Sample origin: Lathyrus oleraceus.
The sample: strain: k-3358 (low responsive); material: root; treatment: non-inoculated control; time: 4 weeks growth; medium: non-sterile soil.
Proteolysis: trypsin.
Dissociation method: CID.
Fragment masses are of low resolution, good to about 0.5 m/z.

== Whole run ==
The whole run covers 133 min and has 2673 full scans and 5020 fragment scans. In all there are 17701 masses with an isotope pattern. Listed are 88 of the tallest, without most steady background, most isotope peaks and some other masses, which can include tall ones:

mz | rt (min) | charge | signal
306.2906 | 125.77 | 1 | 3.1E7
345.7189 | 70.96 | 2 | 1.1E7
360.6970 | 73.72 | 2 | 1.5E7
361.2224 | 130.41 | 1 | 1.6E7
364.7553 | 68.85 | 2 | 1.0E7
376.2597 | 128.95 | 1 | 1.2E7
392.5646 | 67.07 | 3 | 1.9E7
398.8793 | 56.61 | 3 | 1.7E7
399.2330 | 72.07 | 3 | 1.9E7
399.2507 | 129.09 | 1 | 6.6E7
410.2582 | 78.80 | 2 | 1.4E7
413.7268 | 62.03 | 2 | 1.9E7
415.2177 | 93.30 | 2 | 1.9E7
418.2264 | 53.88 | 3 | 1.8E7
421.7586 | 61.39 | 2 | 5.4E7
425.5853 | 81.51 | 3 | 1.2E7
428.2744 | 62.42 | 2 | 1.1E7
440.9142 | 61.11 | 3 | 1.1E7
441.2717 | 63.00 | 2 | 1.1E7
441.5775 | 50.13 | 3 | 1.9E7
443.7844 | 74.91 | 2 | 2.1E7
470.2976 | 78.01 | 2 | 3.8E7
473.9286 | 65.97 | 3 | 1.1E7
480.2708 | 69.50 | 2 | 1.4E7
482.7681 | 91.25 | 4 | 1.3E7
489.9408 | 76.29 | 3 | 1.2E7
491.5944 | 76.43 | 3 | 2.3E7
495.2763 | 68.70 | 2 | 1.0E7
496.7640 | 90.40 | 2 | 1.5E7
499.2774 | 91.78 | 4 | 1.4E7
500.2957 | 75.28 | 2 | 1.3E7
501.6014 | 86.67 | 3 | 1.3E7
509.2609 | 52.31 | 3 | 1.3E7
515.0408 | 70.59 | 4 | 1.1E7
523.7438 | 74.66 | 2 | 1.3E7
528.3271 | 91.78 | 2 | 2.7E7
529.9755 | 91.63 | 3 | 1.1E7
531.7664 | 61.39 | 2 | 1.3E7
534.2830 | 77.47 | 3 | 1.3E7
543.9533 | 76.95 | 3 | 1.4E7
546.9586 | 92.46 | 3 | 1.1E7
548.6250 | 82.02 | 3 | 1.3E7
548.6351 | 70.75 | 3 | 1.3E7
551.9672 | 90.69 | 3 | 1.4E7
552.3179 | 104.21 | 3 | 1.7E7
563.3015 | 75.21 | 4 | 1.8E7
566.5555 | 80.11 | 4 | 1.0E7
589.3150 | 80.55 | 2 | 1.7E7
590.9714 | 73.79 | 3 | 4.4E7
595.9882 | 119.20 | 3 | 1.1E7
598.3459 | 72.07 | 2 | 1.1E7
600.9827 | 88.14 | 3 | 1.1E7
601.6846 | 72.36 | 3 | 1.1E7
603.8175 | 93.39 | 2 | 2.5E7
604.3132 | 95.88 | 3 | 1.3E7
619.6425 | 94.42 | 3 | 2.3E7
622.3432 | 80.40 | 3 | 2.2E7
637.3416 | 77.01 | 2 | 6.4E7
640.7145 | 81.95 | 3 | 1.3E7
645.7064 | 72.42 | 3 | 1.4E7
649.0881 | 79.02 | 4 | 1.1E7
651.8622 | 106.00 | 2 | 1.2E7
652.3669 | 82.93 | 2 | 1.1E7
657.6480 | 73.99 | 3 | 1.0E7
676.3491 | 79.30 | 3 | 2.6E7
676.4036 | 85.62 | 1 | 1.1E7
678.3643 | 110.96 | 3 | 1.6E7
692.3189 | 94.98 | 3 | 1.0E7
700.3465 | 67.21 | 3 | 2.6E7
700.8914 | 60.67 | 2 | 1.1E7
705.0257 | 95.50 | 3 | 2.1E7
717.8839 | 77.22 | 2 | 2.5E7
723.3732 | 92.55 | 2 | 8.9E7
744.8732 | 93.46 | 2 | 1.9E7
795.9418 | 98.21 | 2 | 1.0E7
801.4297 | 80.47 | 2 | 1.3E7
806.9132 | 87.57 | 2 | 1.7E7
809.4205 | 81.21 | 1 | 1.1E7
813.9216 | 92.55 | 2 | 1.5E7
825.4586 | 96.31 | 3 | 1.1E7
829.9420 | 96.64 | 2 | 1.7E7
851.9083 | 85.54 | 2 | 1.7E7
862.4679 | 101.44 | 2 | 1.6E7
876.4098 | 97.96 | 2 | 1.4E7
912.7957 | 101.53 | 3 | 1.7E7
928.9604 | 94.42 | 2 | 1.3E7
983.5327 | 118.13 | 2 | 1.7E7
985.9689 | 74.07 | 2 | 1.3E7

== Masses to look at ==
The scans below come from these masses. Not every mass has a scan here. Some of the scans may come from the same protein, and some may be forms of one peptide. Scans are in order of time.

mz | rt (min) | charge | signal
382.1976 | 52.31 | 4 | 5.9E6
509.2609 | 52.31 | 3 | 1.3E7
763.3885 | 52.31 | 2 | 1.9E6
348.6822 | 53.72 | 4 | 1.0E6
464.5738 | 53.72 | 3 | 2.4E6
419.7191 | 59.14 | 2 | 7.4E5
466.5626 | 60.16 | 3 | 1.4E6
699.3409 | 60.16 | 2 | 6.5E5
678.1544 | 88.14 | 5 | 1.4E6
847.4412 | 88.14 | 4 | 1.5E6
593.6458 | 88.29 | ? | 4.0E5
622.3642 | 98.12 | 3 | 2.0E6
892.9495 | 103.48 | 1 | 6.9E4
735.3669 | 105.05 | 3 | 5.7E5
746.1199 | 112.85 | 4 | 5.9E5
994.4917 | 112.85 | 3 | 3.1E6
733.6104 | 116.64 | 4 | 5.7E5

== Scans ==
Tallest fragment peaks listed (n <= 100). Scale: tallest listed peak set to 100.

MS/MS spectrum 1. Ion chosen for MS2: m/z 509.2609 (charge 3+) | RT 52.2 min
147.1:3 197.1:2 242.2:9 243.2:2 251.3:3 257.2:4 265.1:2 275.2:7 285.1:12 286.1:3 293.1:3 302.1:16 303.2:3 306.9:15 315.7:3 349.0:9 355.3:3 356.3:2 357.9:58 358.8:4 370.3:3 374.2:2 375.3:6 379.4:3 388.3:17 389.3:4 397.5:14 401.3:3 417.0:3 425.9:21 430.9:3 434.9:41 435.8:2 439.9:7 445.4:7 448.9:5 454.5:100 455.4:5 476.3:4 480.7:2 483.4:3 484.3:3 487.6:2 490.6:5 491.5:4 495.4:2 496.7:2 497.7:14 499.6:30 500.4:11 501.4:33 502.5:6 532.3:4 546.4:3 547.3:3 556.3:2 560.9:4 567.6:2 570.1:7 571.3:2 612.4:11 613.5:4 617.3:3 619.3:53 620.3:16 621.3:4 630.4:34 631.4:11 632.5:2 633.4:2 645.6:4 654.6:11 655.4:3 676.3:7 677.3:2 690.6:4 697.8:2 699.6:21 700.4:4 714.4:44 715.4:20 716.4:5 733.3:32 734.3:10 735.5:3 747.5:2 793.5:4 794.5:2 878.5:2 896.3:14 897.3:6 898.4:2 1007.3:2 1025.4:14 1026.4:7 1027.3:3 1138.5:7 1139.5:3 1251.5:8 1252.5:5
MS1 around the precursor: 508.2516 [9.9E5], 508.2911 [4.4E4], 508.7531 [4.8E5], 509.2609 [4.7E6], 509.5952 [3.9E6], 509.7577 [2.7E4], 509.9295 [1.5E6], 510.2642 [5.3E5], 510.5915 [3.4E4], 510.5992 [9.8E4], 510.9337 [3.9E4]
Best match: SMREDGGYEIIKK (confidence 99%)
Source protein: Glutamine synthetase (gs, A1IVX1)
Explained peaks:
  147.1 y1
  257.2 y2-H2O
  275.2 y2
  375.3 b3
  388.3 y3
  389.3 y3 M+1
  397.5 y6 2+
  425.9 y7 2+
  454.5 y8 2+
  483.4 y4-H2O
  501.4 y4
  502.5 y4 M+1
  612.4 y5-H2O
  619.3 b5
  620.3 b5 M+1
  630.4 y5
  631.4 y5 M+1
  654.6 y11 2+
  676.3 b6
  677.3 b6 M+1
  733.3 b7
  734.3 b7 M+1
  793.5 y6
  794.5 y6 M+1
  896.3 b8
  897.3 b8 M+1
  1025.4 b9
  1026.4 b9 M+1
  1138.5 b10
  1139.5 b10 M+1
  1251.5 b11
  1252.5 b11 M+1

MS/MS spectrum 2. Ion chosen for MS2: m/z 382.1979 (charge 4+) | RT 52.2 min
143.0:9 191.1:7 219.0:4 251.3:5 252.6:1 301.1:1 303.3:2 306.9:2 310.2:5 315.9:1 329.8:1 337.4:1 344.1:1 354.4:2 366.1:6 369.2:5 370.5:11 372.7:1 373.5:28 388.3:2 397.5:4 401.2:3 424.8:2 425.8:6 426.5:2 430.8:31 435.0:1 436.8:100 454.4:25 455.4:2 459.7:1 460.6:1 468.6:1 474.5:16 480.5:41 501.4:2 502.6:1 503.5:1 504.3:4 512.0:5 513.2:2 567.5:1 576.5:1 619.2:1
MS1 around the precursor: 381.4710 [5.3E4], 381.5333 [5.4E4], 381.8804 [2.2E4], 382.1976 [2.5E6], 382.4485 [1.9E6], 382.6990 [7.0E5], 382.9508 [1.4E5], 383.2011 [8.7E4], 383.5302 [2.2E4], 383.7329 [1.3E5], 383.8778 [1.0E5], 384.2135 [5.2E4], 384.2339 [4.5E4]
Same neutral mass as scan 1, in a different charge state and at about the same time. The peaks in common include scan 1's y6 2+, y7 2+ and y8 2+.
Best match: SMREDGGYEIIKK (confidence 99%)
Source protein: Glutamine synthetase (gs, A1IVX1)
Explained peaks:
  191.1 a2
  219.0 b2
  251.3 y4 2+
  303.3 y8 3+
  310.2 b5 2+
  397.5 y6 2+
  425.8 y7 2+
  430.8 y11-H2O 3+
  436.8 y11 3+
  454.4 y8 2+
  474.5 y12-H2O 3+
  480.5 y12 3+
  512.0 y9 2+

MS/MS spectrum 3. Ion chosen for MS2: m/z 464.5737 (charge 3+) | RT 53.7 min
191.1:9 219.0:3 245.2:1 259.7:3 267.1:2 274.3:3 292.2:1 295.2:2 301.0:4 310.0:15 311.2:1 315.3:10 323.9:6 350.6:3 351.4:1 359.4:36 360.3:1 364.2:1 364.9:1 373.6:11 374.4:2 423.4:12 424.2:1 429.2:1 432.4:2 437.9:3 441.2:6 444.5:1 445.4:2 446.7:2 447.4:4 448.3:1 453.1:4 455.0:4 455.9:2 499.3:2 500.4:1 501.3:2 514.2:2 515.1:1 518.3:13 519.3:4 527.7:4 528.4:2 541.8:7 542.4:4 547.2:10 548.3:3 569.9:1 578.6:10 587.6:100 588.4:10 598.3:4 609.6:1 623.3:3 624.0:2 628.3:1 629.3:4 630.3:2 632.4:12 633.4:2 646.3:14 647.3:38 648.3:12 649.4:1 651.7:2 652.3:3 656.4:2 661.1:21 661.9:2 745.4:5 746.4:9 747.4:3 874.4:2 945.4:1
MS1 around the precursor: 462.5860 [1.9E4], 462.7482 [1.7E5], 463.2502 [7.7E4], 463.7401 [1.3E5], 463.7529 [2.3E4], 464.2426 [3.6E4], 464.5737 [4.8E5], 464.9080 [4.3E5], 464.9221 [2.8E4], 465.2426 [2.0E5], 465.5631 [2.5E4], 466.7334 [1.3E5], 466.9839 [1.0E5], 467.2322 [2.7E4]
Best match: AFGRDVVEAHYK (confidence 99%)
Source protein: Glutamine synthetase (gs, A1IVX1)
Explained peaks:
  191.1 a2
  219.0 b2
  259.7 y4 2+
  274.3 b5 2+
  373.6 y6 2+ or b7 2+
  423.4 y7 2+
  437.9 b8 2+
  447.4 y3
  448.3 y3 M+1
  518.3 y4
  519.3 y4 M+1
  541.8 b10 2+
  547.2 b5
  548.3 b5 M+1
  587.6 y10 2+
  623.3 b11 2+
  646.3 b6
  647.3 y5
  648.3 y5 M+1
  661.1 y11 2+
  745.4 b7
  746.4 y6
  747.4 y6 M+1
  874.4 b8

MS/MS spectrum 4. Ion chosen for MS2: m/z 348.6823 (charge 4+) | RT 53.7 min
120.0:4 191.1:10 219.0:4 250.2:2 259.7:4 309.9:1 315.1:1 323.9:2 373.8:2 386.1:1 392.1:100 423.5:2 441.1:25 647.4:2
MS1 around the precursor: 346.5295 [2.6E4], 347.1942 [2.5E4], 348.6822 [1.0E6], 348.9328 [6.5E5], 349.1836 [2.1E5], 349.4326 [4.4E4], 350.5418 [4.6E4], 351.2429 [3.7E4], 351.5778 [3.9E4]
Best match: AFGRDVVEAHYK (confidence 99%)
Source protein: Glutamine synthetase (gs, A1IVX1)
Explained peaks:
  120.0 imm. F
  191.1 a2
  219.0 b2
  259.7 y4 2+
  392.1 y10 3+
  441.1 y11 3+

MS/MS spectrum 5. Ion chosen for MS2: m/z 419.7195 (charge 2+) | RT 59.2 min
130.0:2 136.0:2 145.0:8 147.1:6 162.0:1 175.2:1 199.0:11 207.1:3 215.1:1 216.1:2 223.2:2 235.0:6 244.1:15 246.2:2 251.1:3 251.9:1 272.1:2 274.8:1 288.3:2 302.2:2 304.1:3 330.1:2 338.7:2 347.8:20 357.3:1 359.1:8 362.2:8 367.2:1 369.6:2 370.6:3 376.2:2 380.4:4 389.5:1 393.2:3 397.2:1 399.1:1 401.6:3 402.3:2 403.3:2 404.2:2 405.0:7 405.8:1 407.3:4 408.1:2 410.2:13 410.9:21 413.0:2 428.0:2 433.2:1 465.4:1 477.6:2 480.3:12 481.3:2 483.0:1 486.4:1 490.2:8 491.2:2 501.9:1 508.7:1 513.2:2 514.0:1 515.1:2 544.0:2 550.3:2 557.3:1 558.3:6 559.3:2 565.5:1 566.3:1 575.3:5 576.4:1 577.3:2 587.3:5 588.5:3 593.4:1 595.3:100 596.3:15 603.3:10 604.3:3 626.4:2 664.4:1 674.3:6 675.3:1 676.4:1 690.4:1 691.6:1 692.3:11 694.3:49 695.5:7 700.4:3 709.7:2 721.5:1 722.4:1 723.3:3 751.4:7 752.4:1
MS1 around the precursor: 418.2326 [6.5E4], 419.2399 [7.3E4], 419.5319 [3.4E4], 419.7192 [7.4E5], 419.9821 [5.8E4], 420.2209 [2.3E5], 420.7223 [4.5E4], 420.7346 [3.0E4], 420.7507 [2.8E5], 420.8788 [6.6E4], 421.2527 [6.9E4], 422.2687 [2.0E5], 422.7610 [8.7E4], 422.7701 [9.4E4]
Best match: SGVDSFVK (confidence 99%)
Source protein: Dienelactone hydrolase domain-containing protein (KIW84_041098, A0A9D4X7S9)
Explained peaks:
  145.0 b2
  147.1 y1
  244.1 b3
  246.2 y2
  347.8 y6 2+
  359.1 b4
  393.2 y3
  410.9 parent-H2O 2+
  480.3 y4
  481.3 y4 M+1
  575.3 b6-H2O
  576.4 b6-H2O M+1
  577.3 y5-H2O
  595.3 y5
  596.3 y5 M+1
  674.3 b7-H2O
  675.3 b7-H2O M+1
  692.3 b7
  694.3 y6
  695.5 y6 M+1
  751.4 y7
  752.4 y7 M+1

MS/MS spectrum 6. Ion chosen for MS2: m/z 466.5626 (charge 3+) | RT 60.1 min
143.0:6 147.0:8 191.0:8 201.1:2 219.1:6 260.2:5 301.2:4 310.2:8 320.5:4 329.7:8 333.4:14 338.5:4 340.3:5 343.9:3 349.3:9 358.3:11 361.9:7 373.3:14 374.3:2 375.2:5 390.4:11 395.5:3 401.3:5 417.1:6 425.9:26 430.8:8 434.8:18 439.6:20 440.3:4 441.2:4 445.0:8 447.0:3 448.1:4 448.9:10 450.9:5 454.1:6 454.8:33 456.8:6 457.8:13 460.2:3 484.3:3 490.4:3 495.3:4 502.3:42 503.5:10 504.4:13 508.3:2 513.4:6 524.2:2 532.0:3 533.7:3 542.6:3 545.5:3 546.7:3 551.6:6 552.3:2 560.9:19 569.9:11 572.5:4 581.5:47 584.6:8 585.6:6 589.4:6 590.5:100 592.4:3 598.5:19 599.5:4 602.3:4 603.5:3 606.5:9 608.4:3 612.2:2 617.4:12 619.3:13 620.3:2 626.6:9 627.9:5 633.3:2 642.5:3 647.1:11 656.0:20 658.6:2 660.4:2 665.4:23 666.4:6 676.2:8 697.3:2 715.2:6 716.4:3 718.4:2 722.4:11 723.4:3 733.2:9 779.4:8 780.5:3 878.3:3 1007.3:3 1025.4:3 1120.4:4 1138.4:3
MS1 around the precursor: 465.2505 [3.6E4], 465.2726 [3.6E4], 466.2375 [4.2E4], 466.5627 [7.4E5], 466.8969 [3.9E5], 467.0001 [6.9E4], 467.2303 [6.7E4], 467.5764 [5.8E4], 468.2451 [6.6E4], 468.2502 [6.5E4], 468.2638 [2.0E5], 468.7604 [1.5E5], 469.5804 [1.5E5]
Against scan 1, this peptide measures about 128.09 Da lighter. The peaks in common include that scan's b3, b5, b6, b7, b9, b10 and y1. Shifted by that mass, divided by the ion's charge: that scan's y3 to 260.2 (y2 here), y4 to 373.3 (y3 here), y5 to 502.3 (y4 here), y6 to 665.4 (y5 here), y6 2+ to 333.4 (y5 2+ here).
Best match: SMREDGGYEIIK (confidence 99%)
Source protein: Glutamine synthetase (gs, A1IVX1)
Explained peaks:
  147.0 y1
  201.1 b2-H2O
  219.1 b2
  260.2 y2
  310.2 b5 2+
  329.7 b6-H2O 2+
  333.4 y5 2+
  361.9 y6 2+
  373.3 y3
  374.3 y3 M+1
  375.2 b3
  390.4 y7 2+
  448.9 b8 2+
  484.3 y4-H2O
  502.3 y4
  503.5 y4 M+1
  504.4 b9-H2O 2+ or b4
  560.9 b10-H2O 2+
  569.9 b10 2+
  581.5 y10-H2O 2+
  590.5 y10 2+
  617.4 b11-H2O 2+
  619.3 b5
  620.3 b5 M+1
  626.6 b11 2+
  647.1 y11-H2O 2+
  656.0 y11 2+
  665.4 y5
  666.4 y5 M+1
  676.2 b6
  722.4 y6
  723.4 y6 M+1
  733.2 b7
  779.4 y7
  780.5 y7 M+1
  1025.4 b9
  1138.4 b10

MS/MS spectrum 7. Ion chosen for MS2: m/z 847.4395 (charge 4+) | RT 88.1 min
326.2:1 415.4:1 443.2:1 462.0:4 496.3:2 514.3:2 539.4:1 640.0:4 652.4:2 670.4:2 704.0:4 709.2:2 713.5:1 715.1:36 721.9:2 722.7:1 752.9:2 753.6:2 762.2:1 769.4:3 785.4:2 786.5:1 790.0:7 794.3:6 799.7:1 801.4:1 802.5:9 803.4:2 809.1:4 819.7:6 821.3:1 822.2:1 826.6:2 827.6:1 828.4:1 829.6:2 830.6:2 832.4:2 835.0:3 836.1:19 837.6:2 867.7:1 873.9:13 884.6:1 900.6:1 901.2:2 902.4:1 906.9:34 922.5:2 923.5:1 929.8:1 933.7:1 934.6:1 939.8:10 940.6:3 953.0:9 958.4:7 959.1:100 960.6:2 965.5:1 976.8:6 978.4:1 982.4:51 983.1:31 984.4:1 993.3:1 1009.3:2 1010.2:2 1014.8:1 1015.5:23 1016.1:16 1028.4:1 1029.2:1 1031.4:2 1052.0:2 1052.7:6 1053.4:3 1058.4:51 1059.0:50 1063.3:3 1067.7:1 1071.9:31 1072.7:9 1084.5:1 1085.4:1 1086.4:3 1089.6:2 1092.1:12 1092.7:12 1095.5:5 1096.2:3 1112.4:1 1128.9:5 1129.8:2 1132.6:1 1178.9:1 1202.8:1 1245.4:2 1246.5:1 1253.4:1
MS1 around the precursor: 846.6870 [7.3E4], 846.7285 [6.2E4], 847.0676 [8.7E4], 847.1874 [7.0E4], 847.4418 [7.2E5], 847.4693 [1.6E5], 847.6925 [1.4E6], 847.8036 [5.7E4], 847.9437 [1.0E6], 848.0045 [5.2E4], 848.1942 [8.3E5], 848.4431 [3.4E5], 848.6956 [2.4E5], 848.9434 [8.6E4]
Best match: ITEVAGVVLTFDPKPIKGDWNGAGAHTNYSTK (confidence 99%)
Source protein: Glutamine synthetase (gs, A1IVX1)
Explained peaks:
  704.0 y13 2+
  715.1 y20 3+
  769.4 b8
  790.0 y15 2+
  802.5 y22 3+
  836.1 y23 3+
  873.9 y24 3+
  906.9 y25 3+
  939.8 y26 3+
  959.1 y18 2+
  982.4 y28 3+
  1015.5 y29 3+
  1031.4 y10-H2O
  1058.4 y30 3+
  1071.9 y20 2+
  1092.1 y31 3+

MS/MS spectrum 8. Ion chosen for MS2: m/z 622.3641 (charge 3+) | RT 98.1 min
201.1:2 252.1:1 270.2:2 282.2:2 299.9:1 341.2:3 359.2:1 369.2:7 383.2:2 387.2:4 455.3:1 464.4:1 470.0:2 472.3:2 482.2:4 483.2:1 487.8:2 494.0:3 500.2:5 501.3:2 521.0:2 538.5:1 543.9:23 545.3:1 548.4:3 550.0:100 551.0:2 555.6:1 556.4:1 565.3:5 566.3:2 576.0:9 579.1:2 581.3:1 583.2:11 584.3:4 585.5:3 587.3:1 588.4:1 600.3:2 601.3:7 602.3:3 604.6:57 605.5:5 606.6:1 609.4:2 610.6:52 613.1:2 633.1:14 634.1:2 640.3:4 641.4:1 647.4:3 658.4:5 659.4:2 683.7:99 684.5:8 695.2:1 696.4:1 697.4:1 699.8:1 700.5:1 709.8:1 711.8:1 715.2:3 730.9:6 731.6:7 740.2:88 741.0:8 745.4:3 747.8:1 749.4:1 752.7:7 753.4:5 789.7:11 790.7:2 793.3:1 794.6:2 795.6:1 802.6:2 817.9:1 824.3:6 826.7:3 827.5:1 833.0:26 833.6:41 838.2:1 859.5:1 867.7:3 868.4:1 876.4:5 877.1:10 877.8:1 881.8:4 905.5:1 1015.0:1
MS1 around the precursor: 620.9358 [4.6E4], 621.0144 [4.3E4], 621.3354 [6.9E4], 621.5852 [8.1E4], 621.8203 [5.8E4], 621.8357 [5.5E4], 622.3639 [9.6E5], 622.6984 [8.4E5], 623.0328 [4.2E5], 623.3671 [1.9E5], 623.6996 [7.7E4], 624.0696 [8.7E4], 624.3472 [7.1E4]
Best match: no reliable match

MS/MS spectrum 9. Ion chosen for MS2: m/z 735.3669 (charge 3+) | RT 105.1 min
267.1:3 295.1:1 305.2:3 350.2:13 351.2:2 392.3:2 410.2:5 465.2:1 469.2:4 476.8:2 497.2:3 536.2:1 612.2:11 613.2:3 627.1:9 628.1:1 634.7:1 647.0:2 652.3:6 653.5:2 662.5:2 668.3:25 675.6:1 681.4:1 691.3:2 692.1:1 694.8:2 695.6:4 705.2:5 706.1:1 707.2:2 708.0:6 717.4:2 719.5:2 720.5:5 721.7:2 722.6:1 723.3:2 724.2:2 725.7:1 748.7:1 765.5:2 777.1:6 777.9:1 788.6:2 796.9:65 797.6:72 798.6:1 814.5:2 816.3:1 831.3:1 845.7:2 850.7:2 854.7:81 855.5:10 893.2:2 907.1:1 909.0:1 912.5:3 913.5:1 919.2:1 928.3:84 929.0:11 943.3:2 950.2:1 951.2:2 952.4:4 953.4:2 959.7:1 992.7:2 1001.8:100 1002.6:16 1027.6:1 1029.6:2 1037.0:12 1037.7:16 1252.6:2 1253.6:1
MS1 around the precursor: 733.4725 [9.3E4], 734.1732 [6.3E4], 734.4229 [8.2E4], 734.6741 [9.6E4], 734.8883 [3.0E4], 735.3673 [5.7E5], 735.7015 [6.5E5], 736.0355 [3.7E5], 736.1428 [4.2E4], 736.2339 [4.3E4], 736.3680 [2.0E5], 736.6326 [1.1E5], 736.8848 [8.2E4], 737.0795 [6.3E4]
Best match: MAFFDPSRPQDFIFISGTK (confidence 99%)
Source protein: sulfate adenylyltransferase (KIW84_065515, A0A9D5A7J2)
Explained peaks:
  305.2 y3
  350.2 b3
  351.2 b3 M+1
  469.2 a4
  497.2 b4
  612.2 b5
  613.2 b5 M+1
  627.1 y11 2+
  647.0 b11 2+
  652.3 y6
  653.5 y6 M+1
  668.3 y17 3+
  720.5 b12 2+
  765.5 y7
  777.1 b13 2+
  796.9 y14 2+
  854.7 y15 2+
  912.5 y8
  913.5 y8 M+1
  928.3 y16 2+
  952.4 b8
  953.4 b8 M+1
  1001.8 y17 2+
  1037.0 y18 2+

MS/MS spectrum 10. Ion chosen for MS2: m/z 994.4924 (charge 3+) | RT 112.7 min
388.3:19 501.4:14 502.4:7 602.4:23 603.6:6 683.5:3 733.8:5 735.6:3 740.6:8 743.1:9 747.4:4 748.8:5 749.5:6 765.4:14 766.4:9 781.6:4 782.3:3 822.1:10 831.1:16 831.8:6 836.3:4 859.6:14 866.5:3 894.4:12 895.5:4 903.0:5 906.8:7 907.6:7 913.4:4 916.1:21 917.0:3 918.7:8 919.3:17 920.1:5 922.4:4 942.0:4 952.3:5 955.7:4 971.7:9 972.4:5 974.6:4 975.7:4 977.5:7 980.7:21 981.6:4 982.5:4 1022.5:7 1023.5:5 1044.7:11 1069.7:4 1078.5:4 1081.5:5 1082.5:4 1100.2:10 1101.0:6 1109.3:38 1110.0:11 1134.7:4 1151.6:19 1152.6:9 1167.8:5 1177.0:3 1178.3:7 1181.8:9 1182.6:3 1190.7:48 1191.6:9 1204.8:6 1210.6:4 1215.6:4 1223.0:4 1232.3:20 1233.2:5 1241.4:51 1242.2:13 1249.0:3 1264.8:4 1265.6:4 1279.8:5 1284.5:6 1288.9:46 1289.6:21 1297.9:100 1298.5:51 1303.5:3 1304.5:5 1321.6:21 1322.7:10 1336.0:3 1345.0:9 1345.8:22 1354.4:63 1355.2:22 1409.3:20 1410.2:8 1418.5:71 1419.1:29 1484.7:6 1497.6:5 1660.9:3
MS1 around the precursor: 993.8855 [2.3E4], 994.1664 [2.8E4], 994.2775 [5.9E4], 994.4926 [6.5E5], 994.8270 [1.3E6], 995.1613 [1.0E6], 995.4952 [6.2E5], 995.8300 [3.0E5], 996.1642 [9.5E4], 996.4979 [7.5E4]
Best match: VFSHPDVVAEETWYGIEQEYTLLQK (confidence 99%)
Source protein: Glutamine synthetase (gs, A1IVX1)
Explained peaks:
  388.3 y3
  501.4 y4
  502.4 y4 M+1
  602.4 y5
  740.6 b13-H2O 2+
  743.1 y12 2+
  747.4 y6-H2O
  749.5 b13 2+
  765.4 y6
  766.4 y6 M+1
  782.3 b7
  822.1 b14-H2O 2+
  831.1 b14 2+
  859.6 b15 2+
  894.4 y7
  895.5 y7 M+1
  916.1 b16 2+
  971.7 b17-H2O 2+
  980.7 b17 2+
  1022.5 y8
  1023.5 y8 M+1
  1044.7 b18 2+
  1081.5 b10
  1082.5 b10 M+1
  1100.2 b19-H2O 2+
  1109.3 b19 2+
  1151.6 y9
  1152.6 y9 M+1
  1181.8 b20-H2O 2+
  1190.7 b20 2+
  1210.6 b11
  1241.4 b21 2+
  1288.9 b22-H2O 2+ or b22-NH3 2+
  1297.9 b22 2+
  1321.6 y11
  1322.7 y11 M+1
  1354.4 b23 2+
  1409.3 b24-H2O 2+
  1418.5 b24 2+
  1484.7 y12
  1497.6 b13

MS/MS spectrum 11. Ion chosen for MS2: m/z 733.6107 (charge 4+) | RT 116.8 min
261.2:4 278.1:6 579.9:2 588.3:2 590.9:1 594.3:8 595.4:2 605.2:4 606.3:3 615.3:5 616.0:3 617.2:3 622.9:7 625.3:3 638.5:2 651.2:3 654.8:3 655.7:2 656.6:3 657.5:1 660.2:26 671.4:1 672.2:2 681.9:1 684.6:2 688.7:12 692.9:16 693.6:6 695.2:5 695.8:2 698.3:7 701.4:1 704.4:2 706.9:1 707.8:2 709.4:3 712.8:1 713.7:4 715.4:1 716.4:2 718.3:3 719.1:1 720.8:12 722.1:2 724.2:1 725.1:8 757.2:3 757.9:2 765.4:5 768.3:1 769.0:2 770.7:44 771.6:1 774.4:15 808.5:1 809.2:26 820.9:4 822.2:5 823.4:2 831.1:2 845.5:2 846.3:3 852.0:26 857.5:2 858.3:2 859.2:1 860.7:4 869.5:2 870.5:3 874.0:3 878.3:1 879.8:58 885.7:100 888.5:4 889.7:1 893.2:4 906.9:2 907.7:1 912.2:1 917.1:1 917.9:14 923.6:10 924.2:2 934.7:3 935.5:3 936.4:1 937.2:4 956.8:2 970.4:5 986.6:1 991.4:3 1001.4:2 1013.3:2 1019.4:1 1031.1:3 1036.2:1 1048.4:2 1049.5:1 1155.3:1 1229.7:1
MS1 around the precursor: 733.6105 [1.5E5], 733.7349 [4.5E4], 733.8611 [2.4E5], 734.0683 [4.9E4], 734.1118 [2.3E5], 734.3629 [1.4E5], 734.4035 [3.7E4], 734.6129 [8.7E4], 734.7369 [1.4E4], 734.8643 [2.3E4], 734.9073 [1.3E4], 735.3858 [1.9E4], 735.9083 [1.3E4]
Best match: YNTEDPEAVKAAEEAHQILLDWFNK (confidence 99%)
Source protein: Dienelactone hydrolase domain-containing protein (KIW84_041098, A0A9D4X7S9)
Explained peaks:
  261.2 y2
  278.1 b2
  594.3 y4
  595.4 y4 M+1
  692.9 y11 2+
  709.4 y5
  770.7 y20 3+
  774.4 b14 2+
  852.0 y22 3+
  879.8 y23-H2O 3+ or y23-NH3 3+
  885.7 y23 3+
  917.9 y24-NH3 3+ or y24-H2O 3+
  923.6 y24 3+
  935.5 y7
  936.4 y7 M+1
  1001.4 b9-H2O
  1048.4 y8
  1049.5 y8 M+1

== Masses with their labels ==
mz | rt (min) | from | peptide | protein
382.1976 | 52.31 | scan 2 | SMREDGGYEIIKK | Glutamine synthetase (A1IVX1)
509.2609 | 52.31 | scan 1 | SMREDGGYEIIKK | Glutamine synthetase (A1IVX1)
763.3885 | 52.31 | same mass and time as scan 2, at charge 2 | SMREDGGYEIIKK | Glutamine synthetase (A1IVX1)
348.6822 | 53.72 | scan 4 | AFGRDVVEAHYK | Glutamine synthetase (A1IVX1)
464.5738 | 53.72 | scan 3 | AFGRDVVEAHYK | Glutamine synthetase (A1IVX1)
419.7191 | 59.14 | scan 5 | SGVDSFVK | Dienelactone hydrolase domain-containing protein (A0A9D4X7S9)
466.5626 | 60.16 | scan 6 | SMREDGGYEIIK | Glutamine synthetase (A1IVX1)
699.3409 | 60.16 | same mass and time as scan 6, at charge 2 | SMREDGGYEIIK | Glutamine synthetase (A1IVX1)
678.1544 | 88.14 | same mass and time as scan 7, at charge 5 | ITEVAGVVLTFDPKPIKGDWNGAGAHTNYSTK | Glutamine synthetase (A1IVX1)
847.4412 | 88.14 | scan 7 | ITEVAGVVLTFDPKPIKGDWNGAGAHTNYSTK | Glutamine synthetase (A1IVX1)
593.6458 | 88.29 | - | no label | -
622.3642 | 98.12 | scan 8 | no label | -
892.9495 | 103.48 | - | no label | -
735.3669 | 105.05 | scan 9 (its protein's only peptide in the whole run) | MAFFDPSRPQDFIFISGTK | sulfate adenylyltransferase (A0A9D5A7J2) (rests on one peptide)
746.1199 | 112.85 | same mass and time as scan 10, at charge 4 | VFSHPDVVAEETWYGIEQEYTLLQK | Glutamine synthetase (A1IVX1)
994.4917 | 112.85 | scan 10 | VFSHPDVVAEETWYGIEQEYTLLQK | Glutamine synthetase (A1IVX1)
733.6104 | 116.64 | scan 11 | YNTEDPEAVKAAEEAHQILLDWFNK | Dienelactone hydrolase domain-containing protein (A0A9D4X7S9)

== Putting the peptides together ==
- Scans 1, 2, 3, 4, 6, 7 and 10: 5 peptides of Glutamine synthetase (gs, A1IVX1). These scans cover residues 113-137, 166-177 and 224-268 of its 356 residues.
- Scans 5 and 11: 2 peptides of Dienelactone hydrolase domain-containing protein (KIW84_041098, A0A9D4X7S9). These scans cover residues 192-199 and 212-236 of its 239 residues.